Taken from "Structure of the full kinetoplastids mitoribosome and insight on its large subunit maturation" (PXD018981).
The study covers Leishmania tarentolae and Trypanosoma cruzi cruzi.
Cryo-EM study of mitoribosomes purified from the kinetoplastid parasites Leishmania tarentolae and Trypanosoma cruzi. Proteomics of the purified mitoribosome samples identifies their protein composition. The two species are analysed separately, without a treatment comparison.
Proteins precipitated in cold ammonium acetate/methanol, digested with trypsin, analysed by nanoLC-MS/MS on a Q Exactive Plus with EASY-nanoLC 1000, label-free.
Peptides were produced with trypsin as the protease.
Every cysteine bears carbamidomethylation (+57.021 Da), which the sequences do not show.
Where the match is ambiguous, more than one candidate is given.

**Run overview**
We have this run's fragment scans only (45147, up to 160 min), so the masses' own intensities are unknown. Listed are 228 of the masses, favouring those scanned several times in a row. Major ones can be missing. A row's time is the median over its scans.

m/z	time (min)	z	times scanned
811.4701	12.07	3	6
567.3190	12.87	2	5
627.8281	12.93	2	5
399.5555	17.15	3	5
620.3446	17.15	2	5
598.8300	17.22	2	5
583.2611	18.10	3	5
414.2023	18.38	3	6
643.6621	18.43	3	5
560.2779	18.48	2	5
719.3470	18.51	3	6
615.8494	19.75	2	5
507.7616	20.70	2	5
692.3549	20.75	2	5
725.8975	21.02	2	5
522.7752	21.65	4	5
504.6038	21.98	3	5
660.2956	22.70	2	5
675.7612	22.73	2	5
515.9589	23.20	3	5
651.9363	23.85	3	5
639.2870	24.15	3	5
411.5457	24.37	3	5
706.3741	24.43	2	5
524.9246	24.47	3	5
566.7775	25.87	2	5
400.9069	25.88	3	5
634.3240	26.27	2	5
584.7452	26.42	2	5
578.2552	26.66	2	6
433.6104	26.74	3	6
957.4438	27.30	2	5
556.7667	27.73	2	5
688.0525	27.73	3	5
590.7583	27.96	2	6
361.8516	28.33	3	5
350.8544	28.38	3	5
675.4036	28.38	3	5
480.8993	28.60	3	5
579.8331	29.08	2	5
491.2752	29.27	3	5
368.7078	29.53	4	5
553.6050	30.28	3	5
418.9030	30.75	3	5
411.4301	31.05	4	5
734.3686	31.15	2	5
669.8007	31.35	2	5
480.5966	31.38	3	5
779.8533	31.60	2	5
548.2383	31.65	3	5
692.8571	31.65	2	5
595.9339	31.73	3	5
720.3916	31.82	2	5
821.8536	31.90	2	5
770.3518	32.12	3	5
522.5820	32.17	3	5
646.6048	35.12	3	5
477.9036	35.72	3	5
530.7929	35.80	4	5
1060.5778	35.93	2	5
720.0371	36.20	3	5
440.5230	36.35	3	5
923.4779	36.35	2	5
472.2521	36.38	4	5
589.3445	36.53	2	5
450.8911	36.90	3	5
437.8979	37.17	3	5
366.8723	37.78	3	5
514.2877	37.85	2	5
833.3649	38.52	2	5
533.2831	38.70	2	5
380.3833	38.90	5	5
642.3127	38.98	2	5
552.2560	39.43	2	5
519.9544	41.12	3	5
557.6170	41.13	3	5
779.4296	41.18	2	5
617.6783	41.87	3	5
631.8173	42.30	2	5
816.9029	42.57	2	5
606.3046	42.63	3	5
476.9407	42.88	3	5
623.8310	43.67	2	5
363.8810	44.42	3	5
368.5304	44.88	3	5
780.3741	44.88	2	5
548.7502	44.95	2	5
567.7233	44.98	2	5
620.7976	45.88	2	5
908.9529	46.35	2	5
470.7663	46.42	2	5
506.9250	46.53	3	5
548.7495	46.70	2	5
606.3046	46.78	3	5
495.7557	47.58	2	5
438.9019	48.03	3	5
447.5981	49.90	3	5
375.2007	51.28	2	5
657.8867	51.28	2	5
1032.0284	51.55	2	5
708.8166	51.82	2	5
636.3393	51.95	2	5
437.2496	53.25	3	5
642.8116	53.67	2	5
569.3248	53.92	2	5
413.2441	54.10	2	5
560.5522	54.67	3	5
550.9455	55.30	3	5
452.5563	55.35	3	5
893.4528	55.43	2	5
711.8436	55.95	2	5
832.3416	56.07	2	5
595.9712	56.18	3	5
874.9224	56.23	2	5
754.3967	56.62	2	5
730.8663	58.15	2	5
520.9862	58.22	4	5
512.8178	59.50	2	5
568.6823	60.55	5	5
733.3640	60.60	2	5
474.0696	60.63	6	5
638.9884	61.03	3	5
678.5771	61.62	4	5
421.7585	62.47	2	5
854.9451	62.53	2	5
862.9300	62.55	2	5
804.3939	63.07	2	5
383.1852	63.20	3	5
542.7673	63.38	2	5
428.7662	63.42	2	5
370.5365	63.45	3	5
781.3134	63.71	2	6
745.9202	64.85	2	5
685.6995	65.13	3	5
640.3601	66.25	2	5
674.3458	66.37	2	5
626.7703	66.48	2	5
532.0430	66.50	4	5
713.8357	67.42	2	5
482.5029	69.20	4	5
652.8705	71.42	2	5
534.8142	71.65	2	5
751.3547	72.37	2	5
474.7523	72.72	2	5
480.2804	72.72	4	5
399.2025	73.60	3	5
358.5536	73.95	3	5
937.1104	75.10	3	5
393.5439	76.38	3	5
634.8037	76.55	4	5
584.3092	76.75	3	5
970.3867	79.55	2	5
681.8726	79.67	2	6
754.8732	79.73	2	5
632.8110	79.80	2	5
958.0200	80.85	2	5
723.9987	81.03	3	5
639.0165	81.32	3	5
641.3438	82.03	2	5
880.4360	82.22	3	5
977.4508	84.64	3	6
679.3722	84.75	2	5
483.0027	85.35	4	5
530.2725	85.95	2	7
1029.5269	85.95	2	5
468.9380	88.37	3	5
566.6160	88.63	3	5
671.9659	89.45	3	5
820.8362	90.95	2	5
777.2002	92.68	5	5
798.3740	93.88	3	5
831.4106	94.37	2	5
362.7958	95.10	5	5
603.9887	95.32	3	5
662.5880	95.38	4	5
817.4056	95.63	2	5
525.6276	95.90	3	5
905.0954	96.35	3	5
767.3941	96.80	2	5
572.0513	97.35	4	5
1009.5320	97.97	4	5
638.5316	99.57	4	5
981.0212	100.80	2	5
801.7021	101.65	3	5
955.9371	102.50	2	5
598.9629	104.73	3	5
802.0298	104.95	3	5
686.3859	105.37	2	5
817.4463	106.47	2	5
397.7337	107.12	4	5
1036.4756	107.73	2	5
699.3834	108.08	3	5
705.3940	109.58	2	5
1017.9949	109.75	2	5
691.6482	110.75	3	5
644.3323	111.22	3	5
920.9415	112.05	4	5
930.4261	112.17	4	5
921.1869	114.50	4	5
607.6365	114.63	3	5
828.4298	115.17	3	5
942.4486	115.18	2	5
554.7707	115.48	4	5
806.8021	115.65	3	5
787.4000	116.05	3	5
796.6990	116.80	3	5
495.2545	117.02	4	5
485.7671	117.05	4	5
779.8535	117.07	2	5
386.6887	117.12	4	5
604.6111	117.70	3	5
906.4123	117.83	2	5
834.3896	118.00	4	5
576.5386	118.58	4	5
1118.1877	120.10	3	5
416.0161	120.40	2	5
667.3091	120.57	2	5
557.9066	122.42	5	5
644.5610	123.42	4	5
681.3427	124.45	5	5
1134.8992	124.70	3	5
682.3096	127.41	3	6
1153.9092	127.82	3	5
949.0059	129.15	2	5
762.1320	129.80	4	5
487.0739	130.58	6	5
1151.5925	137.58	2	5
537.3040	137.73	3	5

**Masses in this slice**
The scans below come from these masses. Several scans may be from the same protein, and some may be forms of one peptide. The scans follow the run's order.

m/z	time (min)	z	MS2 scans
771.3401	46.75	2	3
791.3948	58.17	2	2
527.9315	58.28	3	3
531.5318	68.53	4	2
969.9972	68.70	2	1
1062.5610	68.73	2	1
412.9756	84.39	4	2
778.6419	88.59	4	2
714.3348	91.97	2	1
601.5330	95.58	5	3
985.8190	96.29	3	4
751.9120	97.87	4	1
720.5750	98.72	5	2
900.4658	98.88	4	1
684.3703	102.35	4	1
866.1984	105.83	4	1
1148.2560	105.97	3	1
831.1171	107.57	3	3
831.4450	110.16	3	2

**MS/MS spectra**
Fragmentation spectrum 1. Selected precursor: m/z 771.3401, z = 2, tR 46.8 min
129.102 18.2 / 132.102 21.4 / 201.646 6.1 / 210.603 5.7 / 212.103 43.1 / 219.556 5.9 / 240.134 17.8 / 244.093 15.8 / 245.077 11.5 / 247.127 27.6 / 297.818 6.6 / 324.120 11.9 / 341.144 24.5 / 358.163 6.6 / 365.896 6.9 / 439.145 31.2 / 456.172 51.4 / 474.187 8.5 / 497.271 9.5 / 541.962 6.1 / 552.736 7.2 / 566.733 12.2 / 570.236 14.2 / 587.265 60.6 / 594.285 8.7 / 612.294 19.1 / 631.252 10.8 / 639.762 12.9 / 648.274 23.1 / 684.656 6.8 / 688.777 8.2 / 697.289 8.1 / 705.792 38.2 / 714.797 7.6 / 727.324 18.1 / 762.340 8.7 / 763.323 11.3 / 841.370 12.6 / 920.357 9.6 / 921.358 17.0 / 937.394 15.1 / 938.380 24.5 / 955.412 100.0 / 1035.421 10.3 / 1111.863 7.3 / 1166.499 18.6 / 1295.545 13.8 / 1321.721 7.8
Labelled peaks: y1 = 132.10 | y2 = 247.13 | y5 = 587.27 | b2 = 240.13 | b4 = 497.27 | b5 = 612.29 | b6 = 727.32 | b7 = 841.37 | b8 = 955.41 | b10 = 1166.50 | b11 = 1295.55 | b11++ = 648.27 | b12++ = 705.79 | y3-H2O = 358.16 | y5-NH3 = 570.24 | b5-H2O = 594.29 | b8-H2O = 937.39 | b8-NH3 = 938.38 | b9-NH3 = 1035.42 | b11-NH3++ = 639.76 | b12-NH3++ = 697.29 | precursor-H2O++ = 762.34 | int NP = 212.10 | int NE = 244.09 | int ED = 245.08 | int PNE = 341.14 | int PNED = 456.17
Candidate sequences:
#1 [-17.0265]-QKKEDDNNPNEDL | 0.99
From: Uncharacterized protein (ECC02_001355, A0A7J6YFR7, Trypanosoma cruzi)

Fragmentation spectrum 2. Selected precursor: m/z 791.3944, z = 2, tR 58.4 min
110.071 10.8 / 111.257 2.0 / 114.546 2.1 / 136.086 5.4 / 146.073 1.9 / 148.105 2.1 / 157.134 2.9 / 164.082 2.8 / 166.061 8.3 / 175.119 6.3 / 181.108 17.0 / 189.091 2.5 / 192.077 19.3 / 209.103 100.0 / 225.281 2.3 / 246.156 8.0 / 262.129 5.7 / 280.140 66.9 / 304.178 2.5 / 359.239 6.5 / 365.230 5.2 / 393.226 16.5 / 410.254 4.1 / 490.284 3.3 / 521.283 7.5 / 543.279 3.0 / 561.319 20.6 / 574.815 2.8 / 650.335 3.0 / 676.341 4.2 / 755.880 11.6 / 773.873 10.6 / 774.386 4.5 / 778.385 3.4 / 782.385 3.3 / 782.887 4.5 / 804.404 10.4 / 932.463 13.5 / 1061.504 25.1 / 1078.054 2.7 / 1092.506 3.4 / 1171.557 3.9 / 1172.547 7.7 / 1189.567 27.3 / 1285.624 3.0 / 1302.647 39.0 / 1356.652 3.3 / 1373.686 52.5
Labelled peaks: y1 = 175.12 | y2 = 246.16 | y3 = 359.24 | y4 = 490.28 | y5 = 561.32 | y6 = 676.34 | y7 = 804.40 | y8 = 932.46 | y9 = 1061.50 | y10 = 1189.57 | y11 = 1302.65 | y12 = 1373.69 | y13++ = 755.88 | b2 = 209.10 | b3 = 280.14 | b4 = 393.23 | b5 = 521.28 | b7 = 778.39 | b10 = 1092.51 | y10-H2O = 1171.56 | y10-NH3 = 1172.55 | y11-NH3 = 1285.62 | y12-NH3 = 1356.65 | b3-H2O = 262.13 | a2 = 181.11 | a4 = 365.23 | precursor-H2O++ = 782.39 | precursor-NH3++ = 782.89 | H immonium = 110.07
Candidate sequences:
#1 AHALQEQQDAMIAR | 0.99
From: Uncharacterized protein (ECC02_001355, A0A7J6YFR7, Trypanosoma cruzi)

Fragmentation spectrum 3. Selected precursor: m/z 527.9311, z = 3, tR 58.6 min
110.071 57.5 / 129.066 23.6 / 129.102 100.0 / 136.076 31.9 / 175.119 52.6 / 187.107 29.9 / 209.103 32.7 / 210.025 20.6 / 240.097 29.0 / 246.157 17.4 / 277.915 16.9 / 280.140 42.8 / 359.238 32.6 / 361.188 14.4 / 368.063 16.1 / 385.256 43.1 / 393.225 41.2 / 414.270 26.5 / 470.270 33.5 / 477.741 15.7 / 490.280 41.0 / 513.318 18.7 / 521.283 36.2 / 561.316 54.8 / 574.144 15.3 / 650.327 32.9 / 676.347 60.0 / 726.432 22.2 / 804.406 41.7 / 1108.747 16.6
Same neutral mass as scan 2, in a different charge state and at about the same time. Recurring here: scan 2's b5, y1, y2, y3, y4, y5, y6 and y7.
Labelled peaks: y1 = 175.12 | y2 = 246.16 | y3 = 359.24 | y4 = 490.28 | y5 = 561.32 | y6 = 676.35 | y7 = 804.41 | b2 = 209.10 | b3 = 280.14 | b4 = 393.23 | b5 = 521.28 | b6 = 650.33 | H immonium = 110.07
Candidate sequences:
#1 AHALQEQQDAMIAR | 0.99
From: Uncharacterized protein (ECC02_001355, A0A7J6YFR7, Trypanosoma cruzi)

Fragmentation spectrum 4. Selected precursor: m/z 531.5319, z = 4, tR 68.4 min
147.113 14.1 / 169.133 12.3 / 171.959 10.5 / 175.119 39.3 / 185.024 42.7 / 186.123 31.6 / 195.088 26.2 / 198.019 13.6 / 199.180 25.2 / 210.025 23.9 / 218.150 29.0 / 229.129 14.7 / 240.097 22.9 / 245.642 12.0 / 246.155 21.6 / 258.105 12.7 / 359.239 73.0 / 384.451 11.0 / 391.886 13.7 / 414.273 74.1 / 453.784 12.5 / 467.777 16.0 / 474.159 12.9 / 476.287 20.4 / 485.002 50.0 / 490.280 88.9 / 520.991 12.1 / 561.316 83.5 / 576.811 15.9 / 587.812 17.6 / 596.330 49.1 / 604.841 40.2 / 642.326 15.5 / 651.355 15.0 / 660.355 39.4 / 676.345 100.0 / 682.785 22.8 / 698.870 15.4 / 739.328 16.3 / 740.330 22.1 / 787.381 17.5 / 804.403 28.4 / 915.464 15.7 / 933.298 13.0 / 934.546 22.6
Against scan 2, the neutral mass is about 541.32 Da heavier. The peaks in common include scan 2's y1, y2, y3, y4, y5, y6 and y7. Shifted by that mass: that scan's b4 to 934.55 (b9 here).
Labelled peaks: y1 = 175.12 | y2 = 246.16 | y3 = 359.24 | y4 = 490.28 | y4++ = 245.64 | y5 = 561.32 | y6 = 676.35 | y7 = 804.40 | b2 = 186.12 | b9 = 934.55 | b9++ = 467.78 | b11++ = 596.33 | b12++ = 660.36 | y2-NH3 = 229.13 | y7-NH3 = 787.38 | b11-NH3++ = 587.81 | b12-H2O++ = 651.36
Candidate sequences:
#1 GKLDKAHALQEQQDAMIAR | 0.99
From: Uncharacterized protein (ECC02_001355, A0A7J6YFR7, Trypanosoma cruzi)

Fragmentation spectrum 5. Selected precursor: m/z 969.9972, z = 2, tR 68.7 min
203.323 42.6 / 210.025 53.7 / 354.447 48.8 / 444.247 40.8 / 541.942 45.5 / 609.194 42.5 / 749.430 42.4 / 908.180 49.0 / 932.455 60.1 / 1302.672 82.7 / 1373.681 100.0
Labelled peaks: y8 = 932.46 | y11 = 1302.67 | y12 = 1373.68 | b7 = 749.43
Candidate sequences:
#1 LDKAHALQEQQDAMIAR picked at isotope +1 | 0.80
From: Uncharacterized protein (ECC02_001355, A0A7J6YFR7, Trypanosoma cruzi), if the peptide is right

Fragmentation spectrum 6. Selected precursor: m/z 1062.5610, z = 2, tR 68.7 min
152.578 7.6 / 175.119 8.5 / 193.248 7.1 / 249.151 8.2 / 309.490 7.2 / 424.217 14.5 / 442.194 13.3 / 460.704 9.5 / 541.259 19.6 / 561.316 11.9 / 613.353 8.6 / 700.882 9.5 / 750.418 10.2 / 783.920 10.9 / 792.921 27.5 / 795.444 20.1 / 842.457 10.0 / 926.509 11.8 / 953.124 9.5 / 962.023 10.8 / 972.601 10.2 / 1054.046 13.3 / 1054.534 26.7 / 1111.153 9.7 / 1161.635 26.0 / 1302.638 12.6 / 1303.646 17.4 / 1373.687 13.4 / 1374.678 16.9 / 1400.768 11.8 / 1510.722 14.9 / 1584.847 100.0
Labelled peaks: y1 = 175.12 | y5 = 561.32 | y11 = 1302.64 | y12 = 1373.69 | y13 = 1510.72 | b6 = 613.35 | b7 = 750.42 | y11 M+1 = 1303.65
Candidate sequences:
#1 GKLDKAHALQEQQDAMIAR picked at isotope +1 | 0.90
From: Uncharacterized protein (ECC02_001355, A0A7J6YFR7, Trypanosoma cruzi)

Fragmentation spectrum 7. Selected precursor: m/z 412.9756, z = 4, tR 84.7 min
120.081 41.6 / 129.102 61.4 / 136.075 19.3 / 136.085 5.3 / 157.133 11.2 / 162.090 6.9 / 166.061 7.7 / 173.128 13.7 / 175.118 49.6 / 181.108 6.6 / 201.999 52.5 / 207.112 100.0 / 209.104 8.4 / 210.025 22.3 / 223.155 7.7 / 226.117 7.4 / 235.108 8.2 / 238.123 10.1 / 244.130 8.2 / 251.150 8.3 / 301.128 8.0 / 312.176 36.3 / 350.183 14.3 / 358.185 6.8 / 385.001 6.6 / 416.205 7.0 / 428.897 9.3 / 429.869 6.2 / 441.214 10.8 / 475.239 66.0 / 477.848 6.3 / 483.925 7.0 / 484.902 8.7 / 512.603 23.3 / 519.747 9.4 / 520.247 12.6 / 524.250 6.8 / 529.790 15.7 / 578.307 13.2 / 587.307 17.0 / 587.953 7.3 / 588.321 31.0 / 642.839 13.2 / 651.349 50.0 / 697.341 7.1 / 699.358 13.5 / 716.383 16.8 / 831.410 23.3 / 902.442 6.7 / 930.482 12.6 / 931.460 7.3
Labelled peaks: y1 = 175.12 | y2 = 312.18 | y3 = 475.24 | y3++ = 238.12 | y4 = 588.32 | y5 = 716.38 | y6 = 831.41 | y6++ = 416.21 | y7 = 930.48 | y8++ = 529.79 | y9++ = 587.31 | y10++ = 651.35 | y12+++ = 512.60 | y5-NH3 = 699.36 | y5-NH3++ = 350.18 | y10-NH3++ = 642.84 | a2 = 173.13 | int SF-CO = 207.11 | int SF = 235.11 | int KD = 244.13 | int YH = 301.13 | F immonium = 120.08 | Y immonium = 136.08
Candidate sequences:
#1 ISFKDKVDQLYHR | 0.99
From: Uncharacterized protein (ECC02_001355, A0A7J6YFR7, Trypanosoma cruzi)

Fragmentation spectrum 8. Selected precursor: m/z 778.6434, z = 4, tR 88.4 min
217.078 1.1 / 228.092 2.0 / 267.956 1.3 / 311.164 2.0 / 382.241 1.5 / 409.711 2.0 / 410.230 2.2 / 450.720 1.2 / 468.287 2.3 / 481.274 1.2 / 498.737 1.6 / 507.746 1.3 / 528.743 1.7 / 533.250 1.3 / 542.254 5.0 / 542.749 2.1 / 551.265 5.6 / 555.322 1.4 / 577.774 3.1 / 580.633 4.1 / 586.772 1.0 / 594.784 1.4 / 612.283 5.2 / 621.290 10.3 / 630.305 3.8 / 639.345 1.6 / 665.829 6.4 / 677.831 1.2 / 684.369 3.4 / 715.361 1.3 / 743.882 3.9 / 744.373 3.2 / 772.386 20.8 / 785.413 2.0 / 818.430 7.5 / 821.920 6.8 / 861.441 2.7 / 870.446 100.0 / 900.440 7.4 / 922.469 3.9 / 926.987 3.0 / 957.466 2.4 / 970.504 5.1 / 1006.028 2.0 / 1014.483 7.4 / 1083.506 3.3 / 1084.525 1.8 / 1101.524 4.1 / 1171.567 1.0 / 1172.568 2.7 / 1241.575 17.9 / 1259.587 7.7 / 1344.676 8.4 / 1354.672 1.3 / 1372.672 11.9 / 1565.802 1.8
Labelled peaks: y7 = 818.43 | y7++ = 409.71 | y11++ = 594.78 | y13++ = 665.83 | y14++ = 715.36 | y15++ = 743.88 | y16++ = 772.39 | y17++ = 821.92 | y18++ = 870.45 | y18+++ = 580.63 | y20++ = 970.50 | b4 = 468.29 | b5 = 555.32 | b6 = 684.37 | b7 = 785.41 | b8 = 900.44 | b8++ = 450.72 | b9 = 957.47 | b10 = 1014.48 | b10++ = 507.75 | b11 = 1101.52 | b11++ = 551.27 | b12 = 1172.57 | b12++ = 586.77 | b13 = 1259.59 | b13++ = 630.31 | b14 = 1372.67 | b20++ = 926.99 | b22++ = 1006.03 | y10-NH3 = 1084.53 | y11-NH3 = 1171.57 | y18-H2O++ = 861.44 | b10-H2O++ = 498.74 | b11-H2O = 1083.51 | b11-H2O++ = 542.25 | b11-NH3++ = 542.75 | b12-H2O++ = 577.77 | b13-H2O = 1241.58 | b13-H2O++ = 621.29 | b14-H2O = 1354.67 | b14-H2O++ = 677.83 | a14 = 1344.68 | int PVGGVA = 481.27
Candidate sequences:
#1 RPTLSETDGGSASIPVGGVAASPADTSAPMRR | 0.99
From: Uncharacterized protein (ECC02_001355, A0A7J6YFR7, Trypanosoma cruzi)

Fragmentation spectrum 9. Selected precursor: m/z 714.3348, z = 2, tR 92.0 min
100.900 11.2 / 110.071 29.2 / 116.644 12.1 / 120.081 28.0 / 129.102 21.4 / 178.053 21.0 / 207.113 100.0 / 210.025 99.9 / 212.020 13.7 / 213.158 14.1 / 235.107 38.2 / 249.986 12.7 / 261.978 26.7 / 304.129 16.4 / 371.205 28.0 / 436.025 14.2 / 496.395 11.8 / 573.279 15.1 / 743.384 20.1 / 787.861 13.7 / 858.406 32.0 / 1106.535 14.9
Labelled peaks: y3 = 371.21 | y5 = 573.28 | y7 = 743.38 | y8 = 858.41 | y10 = 1106.54 | b2 = 235.11 | y1-H2O = 129.10 | b3-H2O = 304.13 | a2 = 207.11 | H immonium = 110.07 | F immonium = 120.08
Candidate sequences:
#1 SFSTFDGLAMHSK | 0.99
From: Putative RNA editing complex protein MP63 (C3747_285g30, A0A2V2VE99, Trypanosoma cruzi)

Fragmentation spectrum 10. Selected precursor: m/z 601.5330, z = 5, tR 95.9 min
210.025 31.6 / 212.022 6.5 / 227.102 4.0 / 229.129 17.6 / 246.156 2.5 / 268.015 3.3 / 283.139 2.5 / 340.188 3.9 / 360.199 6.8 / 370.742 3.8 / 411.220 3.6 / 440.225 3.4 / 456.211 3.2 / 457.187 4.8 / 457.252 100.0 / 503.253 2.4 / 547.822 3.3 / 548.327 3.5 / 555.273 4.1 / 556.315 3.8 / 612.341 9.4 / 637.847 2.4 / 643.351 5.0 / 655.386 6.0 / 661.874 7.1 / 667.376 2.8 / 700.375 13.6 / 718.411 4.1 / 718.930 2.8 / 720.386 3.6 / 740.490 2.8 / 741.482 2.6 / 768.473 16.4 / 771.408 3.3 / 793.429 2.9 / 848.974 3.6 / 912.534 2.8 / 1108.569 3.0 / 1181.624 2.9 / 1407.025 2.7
Labelled peaks: y2 = 246.16 | y3 = 360.20 | y4 = 457.25 | y4++ = 229.13 | y5 = 556.32 | y6 = 643.35 | y7 = 700.38 | y8 = 771.41 | y12 = 1181.62 | b6 = 655.39 | b7 = 768.47 | b10++ = 547.82 | b11++ = 612.34 | b12++ = 661.87 | b13++ = 718.41 | y4-NH3 = 440.23 | int PE = 227.10 | int PNA = 283.14 | int PEL = 340.19 | int PELA = 411.22 | int PTQE = 456.21 | int PTQEV = 555.27 | b10++ M+1 = 548.33
Candidate sequences:
#1 IRDKAAIPTQEVLMQKPELAAGSVPNAR | 0.99
From: Uncharacterized protein (ECC02_001355, A0A7J6YFR7, Trypanosoma cruzi)

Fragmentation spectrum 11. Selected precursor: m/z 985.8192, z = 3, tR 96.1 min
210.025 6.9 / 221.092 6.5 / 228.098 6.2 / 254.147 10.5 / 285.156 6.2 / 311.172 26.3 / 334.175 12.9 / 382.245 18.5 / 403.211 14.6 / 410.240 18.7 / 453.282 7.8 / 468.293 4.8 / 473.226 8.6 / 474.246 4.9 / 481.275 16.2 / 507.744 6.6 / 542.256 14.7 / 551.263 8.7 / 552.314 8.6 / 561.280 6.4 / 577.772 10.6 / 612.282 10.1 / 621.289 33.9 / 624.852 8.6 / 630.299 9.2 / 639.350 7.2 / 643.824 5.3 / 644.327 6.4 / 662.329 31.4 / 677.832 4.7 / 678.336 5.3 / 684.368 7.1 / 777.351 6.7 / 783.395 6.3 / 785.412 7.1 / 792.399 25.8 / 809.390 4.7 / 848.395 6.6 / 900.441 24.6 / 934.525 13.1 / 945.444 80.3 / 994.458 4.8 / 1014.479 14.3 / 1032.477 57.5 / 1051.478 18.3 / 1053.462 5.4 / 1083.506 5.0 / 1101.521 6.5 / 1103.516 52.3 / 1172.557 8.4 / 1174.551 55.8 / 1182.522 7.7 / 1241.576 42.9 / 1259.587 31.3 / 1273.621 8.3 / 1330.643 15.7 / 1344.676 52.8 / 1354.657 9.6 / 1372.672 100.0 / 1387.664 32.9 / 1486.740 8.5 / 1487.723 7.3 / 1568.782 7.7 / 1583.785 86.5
Compared with scan 8, the neutral mass is about 156.11 Da lighter. Recurring here: that scan's b10, b10++, b11, b11++, b12, b13, b13++ and b14. Shifted by that mass, divided by the ion's charge: that scan's y7 to 662.33 (y6 here), y18++ to 792.40 (y17++ here).
Labelled peaks: y3 = 403.21 | y4 = 474.25 | y5 = 561.28 | y6 = 662.33 | y7 = 777.35 | y8 = 848.40 | y9 = 945.44 | y9++ = 473.23 | y10 = 1032.48 | y11 = 1103.52 | y12 = 1174.55 | y13 = 1273.62 | y14 = 1330.64 | y15 = 1387.66 | y16 = 1486.74 | y17 = 1583.79 | y17++ = 792.40 | b4 = 468.29 | b6 = 684.37 | b7 = 785.41 | b8 = 900.44 | b10 = 1014.48 | b10++ = 507.74 | b11 = 1101.52 | b11++ = 551.26 | b12 = 1172.56 | b13 = 1259.59 | b13++ = 630.30 | b14 = 1372.67 | b16 = 1568.78 | y17-H2O++ = 783.40 | b6-NH3++ = 334.18 | b11-H2O = 1083.51 | b11-H2O++ = 542.26 | b12-H2O++ = 577.77 | b13-H2O = 1241.58 | b13-H2O++ = 621.29 | b14-H2O = 1354.66 | b14-H2O++ = 677.83 | a14 = 1344.68 | int GGVA = 285.16 | int PVGG = 311.17 | int PVGGV = 410.24 | int PVGGVA = 481.28 | b14-H2O++ M+1 = 678.34
Candidate sequences:
#1 RPTLSETDGGSASIPVGGVAASPADTSAPMR | 0.99
From: Uncharacterized protein (ECC02_001355, A0A7J6YFR7, Trypanosoma cruzi)

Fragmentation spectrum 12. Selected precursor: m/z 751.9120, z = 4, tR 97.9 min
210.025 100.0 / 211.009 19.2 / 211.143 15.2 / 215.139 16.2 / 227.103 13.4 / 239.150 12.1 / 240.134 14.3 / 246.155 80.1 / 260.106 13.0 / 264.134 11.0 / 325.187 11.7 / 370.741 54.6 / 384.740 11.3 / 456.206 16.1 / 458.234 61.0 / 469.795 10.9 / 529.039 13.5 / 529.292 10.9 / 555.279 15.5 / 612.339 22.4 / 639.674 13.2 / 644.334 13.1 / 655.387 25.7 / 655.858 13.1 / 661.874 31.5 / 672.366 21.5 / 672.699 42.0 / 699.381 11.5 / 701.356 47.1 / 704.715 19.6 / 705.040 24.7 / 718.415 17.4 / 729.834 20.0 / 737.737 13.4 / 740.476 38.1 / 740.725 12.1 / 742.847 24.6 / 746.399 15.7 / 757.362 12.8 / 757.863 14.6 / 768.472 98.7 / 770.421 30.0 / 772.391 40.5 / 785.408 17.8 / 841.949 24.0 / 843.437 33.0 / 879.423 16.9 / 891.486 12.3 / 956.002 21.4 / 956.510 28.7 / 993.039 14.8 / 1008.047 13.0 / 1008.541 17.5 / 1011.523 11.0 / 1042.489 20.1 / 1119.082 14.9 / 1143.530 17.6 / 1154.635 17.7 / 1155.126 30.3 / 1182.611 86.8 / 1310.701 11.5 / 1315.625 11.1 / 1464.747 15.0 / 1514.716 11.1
Against scan 10, the neutral mass is about 0.99 Da heavier. Shared peaks include that scan's b6, b7, b11++, b12++, b13++ and y2. Shifted by that mass: that scan's y4 to 458.23, y6 to 644.33, y7 to 701.36, y8 to 772.39, y12 to 1182.61.
Labelled peaks: y2 = 246.16 | y4 = 458.23 | y6 = 644.33 | y7 = 701.36 | y8 = 772.39 | y9 = 843.44 | y10 = 956.51 | y12 = 1182.61 | y13 = 1310.70 | y13++ = 655.86 | y15++ = 785.41 | y16++ = 841.95 | y17++ = 891.49 | y18++ = 956.00 | y21++ = 1119.08 | b6 = 655.39 | b7 = 768.47 | b7++ = 384.74 | b11++ = 612.34 | b12++ = 661.87 | b13++ = 718.42 | y19-NH3++ = 1011.52 | a7 = 740.48 | int IP = 211.14 | int PE = 227.10 | int MQ = 260.11 | int PTQE = 456.21 | int PTQEV = 555.28
Candidate sequences:
#1 IRDKAAIPTQEVLMQKPELAAGSVPN[+0.9840]AR | 0.99
From: Uncharacterized protein (ECC02_001355, A0A7J6YFR7, Trypanosoma cruzi)

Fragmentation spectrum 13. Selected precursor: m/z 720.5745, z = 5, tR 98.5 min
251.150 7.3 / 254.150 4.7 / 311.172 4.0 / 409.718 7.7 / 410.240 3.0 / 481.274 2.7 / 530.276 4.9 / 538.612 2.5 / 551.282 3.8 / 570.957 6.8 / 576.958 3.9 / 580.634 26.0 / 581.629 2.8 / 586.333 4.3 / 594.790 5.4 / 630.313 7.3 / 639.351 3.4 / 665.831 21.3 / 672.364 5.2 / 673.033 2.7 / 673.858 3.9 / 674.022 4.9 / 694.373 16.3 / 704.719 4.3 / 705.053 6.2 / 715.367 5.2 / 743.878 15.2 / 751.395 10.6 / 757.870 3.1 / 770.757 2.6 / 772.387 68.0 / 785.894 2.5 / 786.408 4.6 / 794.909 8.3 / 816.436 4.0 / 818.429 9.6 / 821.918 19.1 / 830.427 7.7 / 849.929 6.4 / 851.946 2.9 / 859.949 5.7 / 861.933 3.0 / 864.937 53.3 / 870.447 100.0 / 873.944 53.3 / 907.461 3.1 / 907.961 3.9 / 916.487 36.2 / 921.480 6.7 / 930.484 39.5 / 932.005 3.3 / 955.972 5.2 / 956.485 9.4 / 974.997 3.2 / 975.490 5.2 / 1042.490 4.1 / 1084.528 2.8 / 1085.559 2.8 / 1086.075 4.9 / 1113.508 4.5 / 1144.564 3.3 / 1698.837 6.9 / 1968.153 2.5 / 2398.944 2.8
Compared with scan 8, this peptide measures about 487.29 Da heavier. The peaks in common include that scan's y11++, y13++, y14++, y15++, y16++, y17++, y18++ and y18+++. Moved by the same mass, divided by the ion's charge: that scan's b8++ to 694.37 (b12++ here), b10++ to 751.40 (b14++ here), b11++ to 794.91 (b15++ here), b12++ to 830.43 (b16++ here), b13++ to 873.94 (b17++ here).
Labelled peaks: y7 = 818.43 | y7++ = 409.72 | y10++ = 551.28 | y11++ = 594.79 | y12++ = 630.31 | y13++ = 665.83 | y14++ = 715.37 | y15++ = 743.88 | y16++ = 772.39 | y17++ = 821.92 | y18++ = 870.45 | y18+++ = 580.63 | b10++ = 586.33 | b12++ = 694.37 | b14++ = 751.40 | b15++ = 794.91 | b15+++ = 530.28 | b16++ = 830.43 | b17++ = 873.94 | b18++ = 930.48 | b22++ = 1085.56 | y10-NH3 = 1084.53 | y18-NH3++ = 861.93 | y34-H2O++ = 1698.84 | b15-H2O++ = 785.89 | b17-H2O++ = 864.94 | b18-H2O++ = 921.48 | int PVG = 254.15 | int PVGG = 311.17 | int PVGGV = 410.24
Candidate sequences:
#1 AIFRRPTLSETDGGSASIPVGGVAASPADTSAPMRR | 0.90
From: Uncharacterized protein (ECC02_001355, A0A7J6YFR7, Trypanosoma cruzi)

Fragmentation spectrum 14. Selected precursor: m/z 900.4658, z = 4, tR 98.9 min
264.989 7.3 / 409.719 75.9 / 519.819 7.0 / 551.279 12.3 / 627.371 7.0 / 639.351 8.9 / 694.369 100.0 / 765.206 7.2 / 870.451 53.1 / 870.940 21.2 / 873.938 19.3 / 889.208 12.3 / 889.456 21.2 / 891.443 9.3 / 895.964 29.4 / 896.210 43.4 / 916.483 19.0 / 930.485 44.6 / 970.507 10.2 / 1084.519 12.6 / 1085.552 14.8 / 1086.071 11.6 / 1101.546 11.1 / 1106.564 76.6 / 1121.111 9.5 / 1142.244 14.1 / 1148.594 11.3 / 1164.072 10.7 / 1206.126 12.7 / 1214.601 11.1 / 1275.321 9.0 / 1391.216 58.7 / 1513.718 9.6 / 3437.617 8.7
The same neutral mass as scan 13, in a different charge state and at about the same time. Shared peaks include that scan's b12++, b17++, b18++, b22++, y7++, y10++ and y18++.
Labelled peaks: y7++ = 409.72 | y10 = 1101.55 | y10++ = 551.28 | y18++ = 870.45 | y20++ = 970.51 | y24++ = 1106.56 | y25++ = 1164.07 | y26++ = 1214.60 | b12++ = 694.37 | b17++ = 873.94 | b18++ = 930.49 | b22++ = 1085.55 | b25++ = 1206.13 | b28+++ = 889.46 | b29++ = 1391.22 | b35+++ = 1142.24 | y10-NH3 = 1084.52 | b5-NH3 = 627.37 | precursor-H2O++++ = 895.96 | precursor-NH3++++ = 896.21
Candidate sequences:
#1 AIFRRPTLSETDGGSASIPVGGVAASPADTSAPMRR | 0.90
From: Uncharacterized protein (ECC02_001355, A0A7J6YFR7, Trypanosoma cruzi)

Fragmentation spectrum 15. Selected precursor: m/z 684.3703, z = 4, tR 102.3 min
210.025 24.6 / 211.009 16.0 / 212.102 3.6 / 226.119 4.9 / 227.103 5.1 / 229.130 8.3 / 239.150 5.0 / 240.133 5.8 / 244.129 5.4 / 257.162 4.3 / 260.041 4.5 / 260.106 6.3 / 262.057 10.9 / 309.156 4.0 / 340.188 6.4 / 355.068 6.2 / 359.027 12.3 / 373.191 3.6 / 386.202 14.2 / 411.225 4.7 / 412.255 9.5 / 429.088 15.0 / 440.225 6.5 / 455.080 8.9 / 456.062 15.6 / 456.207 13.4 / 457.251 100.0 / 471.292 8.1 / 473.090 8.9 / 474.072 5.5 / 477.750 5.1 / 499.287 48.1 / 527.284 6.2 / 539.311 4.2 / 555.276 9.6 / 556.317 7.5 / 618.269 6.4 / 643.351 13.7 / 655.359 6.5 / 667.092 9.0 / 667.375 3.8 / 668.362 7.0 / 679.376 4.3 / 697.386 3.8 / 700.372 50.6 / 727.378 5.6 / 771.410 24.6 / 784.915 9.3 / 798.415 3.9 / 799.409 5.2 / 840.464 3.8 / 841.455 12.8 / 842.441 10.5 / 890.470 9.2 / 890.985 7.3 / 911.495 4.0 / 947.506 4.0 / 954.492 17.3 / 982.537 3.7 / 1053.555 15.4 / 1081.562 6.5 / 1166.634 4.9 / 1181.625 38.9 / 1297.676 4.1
Against scan 10, the neutral mass is about 269.18 Da lighter. Shared peaks include that scan's y4, y4++, y5, y6, y7, y8 and y12. Shifted by that mass, divided by the ion's charge: that scan's b6 to 386.20 (b4 here), b7 to 499.29 (b5 here), b11++ to 477.75 (b9++ here), b12++ to 527.28 (b10++ here).
Labelled peaks: y4 = 457.25 | y4++ = 229.13 | y5 = 556.32 | y6 = 643.35 | y7 = 700.37 | y8 = 771.41 | y9 = 842.44 | y12 = 1181.63 | y13++ = 655.36 | y15++ = 784.92 | y16++ = 841.46 | y17++ = 890.99 | b2 = 244.13 | b4 = 386.20 | b5 = 499.29 | b7 = 697.39 | b9 = 954.49 | b9++ = 477.75 | b10 = 1053.56 | b10++ = 527.28 | b11 = 1166.63 | b12 = 1297.68 | b16++ = 890.47 | b18++ = 982.54 | y4-NH3 = 440.23 | b2-H2O = 226.12 | b2-NH3 = 227.10 | b7-H2O = 679.38 | b7-H2O++ = 340.19 | b21-NH3++ = 1081.56 | a5 = 471.29 | int PN = 212.10 | int QK = 257.16 | int MQ = 260.11 | int LMQ = 373.19 | int PELA = 411.23 | int PTQE = 456.21 | int PTQEV = 555.28 | int PTQEVL = 668.36
Candidate sequences:
#1 DKAAIPTQEVLMQKPELAAGSVPNAR | 0.99
From: Uncharacterized protein (ECC02_001355, A0A7J6YFR7, Trypanosoma cruzi)

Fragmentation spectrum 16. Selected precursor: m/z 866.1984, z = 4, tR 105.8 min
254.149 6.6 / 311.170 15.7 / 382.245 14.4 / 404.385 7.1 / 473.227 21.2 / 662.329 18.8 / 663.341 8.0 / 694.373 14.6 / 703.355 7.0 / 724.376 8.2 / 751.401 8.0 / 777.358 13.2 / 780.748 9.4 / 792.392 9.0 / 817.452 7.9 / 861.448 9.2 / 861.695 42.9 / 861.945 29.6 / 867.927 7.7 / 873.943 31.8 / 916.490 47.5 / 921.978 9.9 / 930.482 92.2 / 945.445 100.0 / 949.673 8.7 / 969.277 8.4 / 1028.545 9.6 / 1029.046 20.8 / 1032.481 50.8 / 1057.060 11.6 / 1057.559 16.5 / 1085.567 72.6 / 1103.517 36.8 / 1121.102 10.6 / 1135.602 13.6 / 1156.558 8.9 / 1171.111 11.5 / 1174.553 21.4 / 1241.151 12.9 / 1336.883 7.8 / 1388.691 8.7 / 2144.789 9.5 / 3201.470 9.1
Labelled peaks: y6 = 662.33 | y7 = 777.36 | y9 = 945.45 | y9++ = 473.23 | y10 = 1032.48 | y11 = 1103.52 | y12 = 1174.55 | b12++ = 694.37 | b17++ = 873.94 | b18++ = 930.48 | b18-NH3++ = 921.98
Candidate sequences:
#1 AIFRRPTLSETDGGSASIP[+15.9949]VGGVAASPADTSAPMR picked at isotope +3 | 0.80
From: Uncharacterized protein (ECC02_001355, A0A7J6YFR7, Trypanosoma cruzi), if the peptide is right

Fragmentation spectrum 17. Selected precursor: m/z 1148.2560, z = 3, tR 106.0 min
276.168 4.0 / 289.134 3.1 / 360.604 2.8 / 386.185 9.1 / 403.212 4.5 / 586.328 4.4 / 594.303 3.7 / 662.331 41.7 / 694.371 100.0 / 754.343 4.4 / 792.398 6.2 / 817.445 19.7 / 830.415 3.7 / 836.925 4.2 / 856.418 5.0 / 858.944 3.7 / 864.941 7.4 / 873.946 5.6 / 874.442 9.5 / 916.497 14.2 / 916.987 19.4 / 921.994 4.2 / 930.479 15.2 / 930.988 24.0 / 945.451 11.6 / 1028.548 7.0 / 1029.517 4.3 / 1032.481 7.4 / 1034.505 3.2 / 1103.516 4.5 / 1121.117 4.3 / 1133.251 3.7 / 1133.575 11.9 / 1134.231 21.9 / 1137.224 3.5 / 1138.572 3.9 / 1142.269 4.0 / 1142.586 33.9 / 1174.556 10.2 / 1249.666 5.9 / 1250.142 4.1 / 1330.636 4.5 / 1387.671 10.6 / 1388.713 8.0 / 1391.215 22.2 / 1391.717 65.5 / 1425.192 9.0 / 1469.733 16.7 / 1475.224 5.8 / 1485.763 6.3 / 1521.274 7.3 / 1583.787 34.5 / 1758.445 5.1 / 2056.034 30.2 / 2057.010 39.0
Compared with scan 14, the neutral mass is about 156.09 Da lighter. Recurring here: that scan's b12++, b17++, b18++ and b29++. Moved by the same mass, divided by the ion's charge: scan 14's y10 to 945.45 (y9 here), y18++ to 792.40 (y17++ here).
Labelled peaks: y3 = 403.21 | y6 = 662.33 | y9 = 945.45 | y10 = 1032.48 | y11 = 1103.52 | y12 = 1174.56 | y14 = 1330.64 | y15 = 1387.67 | y17 = 1583.79 | y17++ = 792.40 | y23 = 2056.03 | b10++ = 586.33 | b12++ = 694.37 | b16++ = 830.42 | b17++ = 873.95 | b18++ = 930.48 | b20++ = 1028.55 | b26++ = 1249.67 | b29++ = 1391.22 | y2-NH3 = 289.13 | y3-NH3 = 386.19 | b17-H2O++ = 864.94 | precursor-NH3+++ = 1142.59 | b17++ M+1 = 874.44 | b18++ M+1 = 930.99 | b29++ M+1 = 1391.72
Candidate sequences:
#1 AIFRRPTLSETDGGSASIPVGGVAASPADTSAPMR | 0.90
From: Uncharacterized protein (ECC02_001355, A0A7J6YFR7, Trypanosoma cruzi)

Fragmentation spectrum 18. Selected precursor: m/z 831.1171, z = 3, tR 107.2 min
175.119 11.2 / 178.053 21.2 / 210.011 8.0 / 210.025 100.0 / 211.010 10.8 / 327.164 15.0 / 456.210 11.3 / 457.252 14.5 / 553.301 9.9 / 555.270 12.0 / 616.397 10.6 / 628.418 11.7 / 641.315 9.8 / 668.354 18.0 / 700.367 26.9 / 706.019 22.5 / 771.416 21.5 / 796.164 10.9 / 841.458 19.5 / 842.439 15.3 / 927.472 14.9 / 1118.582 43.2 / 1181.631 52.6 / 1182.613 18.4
Against scan 15, the neutral mass is about 243.12 Da lighter. Recurring here: that scan's y4, y7, y8, y9, y12 and y16++.
Labelled peaks: y1 = 175.12 | y4 = 457.25 | y7 = 700.37 | y8 = 771.42 | y9 = 842.44 | y12 = 1181.63 | y16++ = 841.46 | y21++ = 1118.58 | b11 = 1182.61 | int PTQ = 327.16 | int PTQE = 456.21
Candidate sequences:
#1 AAIPTQEVLMQKPELAAGSVPNAR | 0.90
From: Uncharacterized protein (ECC02_001355, A0A7J6YFR7, Trypanosoma cruzi)

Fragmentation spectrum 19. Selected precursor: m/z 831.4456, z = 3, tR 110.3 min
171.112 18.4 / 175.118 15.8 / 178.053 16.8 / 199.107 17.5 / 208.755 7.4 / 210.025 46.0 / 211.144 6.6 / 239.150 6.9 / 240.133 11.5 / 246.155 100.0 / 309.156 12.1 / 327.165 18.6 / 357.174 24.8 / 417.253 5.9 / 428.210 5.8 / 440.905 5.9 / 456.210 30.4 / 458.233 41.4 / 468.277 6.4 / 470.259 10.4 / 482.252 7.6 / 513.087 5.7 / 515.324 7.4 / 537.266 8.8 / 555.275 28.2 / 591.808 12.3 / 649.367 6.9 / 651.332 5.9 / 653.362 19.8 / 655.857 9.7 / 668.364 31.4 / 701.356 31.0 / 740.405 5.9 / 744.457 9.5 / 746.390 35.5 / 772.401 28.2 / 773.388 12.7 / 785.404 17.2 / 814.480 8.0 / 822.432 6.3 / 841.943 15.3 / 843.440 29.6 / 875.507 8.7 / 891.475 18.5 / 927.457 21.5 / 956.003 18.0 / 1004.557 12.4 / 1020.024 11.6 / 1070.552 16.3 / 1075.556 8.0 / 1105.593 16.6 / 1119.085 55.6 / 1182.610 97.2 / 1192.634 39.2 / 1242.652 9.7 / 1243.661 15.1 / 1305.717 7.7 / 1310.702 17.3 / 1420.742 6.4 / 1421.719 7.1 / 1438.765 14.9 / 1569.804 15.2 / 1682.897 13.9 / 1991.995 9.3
Relative to scan 18, the neutral mass is about 0.99 Da heavier. The peaks in common include scan 18's b11 and y1. Moved by the same mass, divided by the ion's charge: that scan's y4 to 458.23, y7 to 701.36, y8 to 772.40, y9 to 843.44, y16++ to 841.94.
Labelled peaks: y1 = 175.12 | y2 = 246.16 | y4 = 458.23 | y7 = 701.36 | y8 = 772.40 | y9 = 843.44 | y12++ = 591.81 | y14 = 1438.77 | y15 = 1569.80 | y15++ = 785.40 | y16 = 1682.90 | y16++ = 841.94 | y17++ = 891.48 | y18++ = 956.00 | y19++ = 1020.02 | y20++ = 1070.55 | y21++ = 1119.09 | y21+++ = 746.39 | b11 = 1182.61 | b12 = 1310.70 | b12++ = 655.86 | y14-H2O = 1420.74 | y14-NH3 = 1421.72 | int PT-CO = 171.11 | int PT = 199.11 | int IP = 211.14 | int PTQ-H2O = 309.16 | int PTQ = 327.17 | int QEV = 357.17 | int PTQE = 456.21 | int KPEL = 468.28 | int QEVL = 470.26 | int PTQEV = 555.28 | int PTQEVL = 668.36
Candidate sequences:
#1 AAIPTQEVLMQKPELAAGSVPN[+0.9840]AR | 0.99
From: Uncharacterized protein (ECC02_001355, A0A7J6YFR7, Trypanosoma cruzi)

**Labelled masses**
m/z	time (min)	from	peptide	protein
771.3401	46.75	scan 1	[-17.0265]-QKKEDDNNPNEDL	Uncharacterized protein (A0A7J6YFR7)
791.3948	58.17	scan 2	AHALQEQQDAMIAR	Uncharacterized protein (A0A7J6YFR7)
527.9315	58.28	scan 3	AHALQEQQDAMIAR	Uncharacterized protein (A0A7J6YFR7)
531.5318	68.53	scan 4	GKLDKAHALQEQQDAMIAR	Uncharacterized protein (A0A7J6YFR7)
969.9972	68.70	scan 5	LDKAHALQEQQDAMIAR picked at isotope +1 (uncertain)	Uncharacterized protein (A0A7J6YFR7), if the peptide is right
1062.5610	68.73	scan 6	GKLDKAHALQEQQDAMIAR picked at isotope +1	Uncharacterized protein (A0A7J6YFR7)
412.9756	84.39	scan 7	ISFKDKVDQLYHR	Uncharacterized protein (A0A7J6YFR7)
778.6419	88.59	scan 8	RPTLSETDGGSASIPVGGVAASPADTSAPMRR	Uncharacterized protein (A0A7J6YFR7)
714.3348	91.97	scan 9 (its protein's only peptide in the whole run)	SFSTFDGLAMHSK	Putative RNA editing complex protein MP63 (A0A2V2VE99) (rests on one peptide)
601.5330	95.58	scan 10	IRDKAAIPTQEVLMQKPELAAGSVPNAR	Uncharacterized protein (A0A7J6YFR7)
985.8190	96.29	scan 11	RPTLSETDGGSASIPVGGVAASPADTSAPMR	Uncharacterized protein (A0A7J6YFR7)
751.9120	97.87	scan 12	IRDKAAIPTQEVLMQKPELAAGSVPN[+0.9840]AR	Uncharacterized protein (A0A7J6YFR7)
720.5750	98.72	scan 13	AIFRRPTLSETDGGSASIPVGGVAASPADTSAPMRR	Uncharacterized protein (A0A7J6YFR7)
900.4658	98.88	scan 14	AIFRRPTLSETDGGSASIPVGGVAASPADTSAPMRR	Uncharacterized protein (A0A7J6YFR7)
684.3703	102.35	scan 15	DKAAIPTQEVLMQKPELAAGSVPNAR	Uncharacterized protein (A0A7J6YFR7)
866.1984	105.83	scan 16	AIFRRPTLSETDGGSASIP[+15.9949]VGGVAASPADTSAPMR picked at isotope +3 (uncertain)	Uncharacterized protein (A0A7J6YFR7), if the peptide is right
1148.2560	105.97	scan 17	AIFRRPTLSETDGGSASIPVGGVAASPADTSAPMR	Uncharacterized protein (A0A7J6YFR7)
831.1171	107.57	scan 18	AAIPTQEVLMQKPELAAGSVPNAR	Uncharacterized protein (A0A7J6YFR7)
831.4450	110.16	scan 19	AAIPTQEVLMQKPELAAGSVPN[+0.9840]AR	Uncharacterized protein (A0A7J6YFR7)

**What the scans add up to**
- Scans 1, 2, 3, 4, 6, 7, 8, 10, 11, 12, 13, 14, 15, 17, 18 and 19: 11 peptides of Uncharacterized protein (ECC02_001355, A0A7J6YFR7, Trypanosoma cruzi). These scans cover residues 300-335, 339-357, 385-425 and 430-442 of its 442 residues. Scans 5 and 16 may belong here too.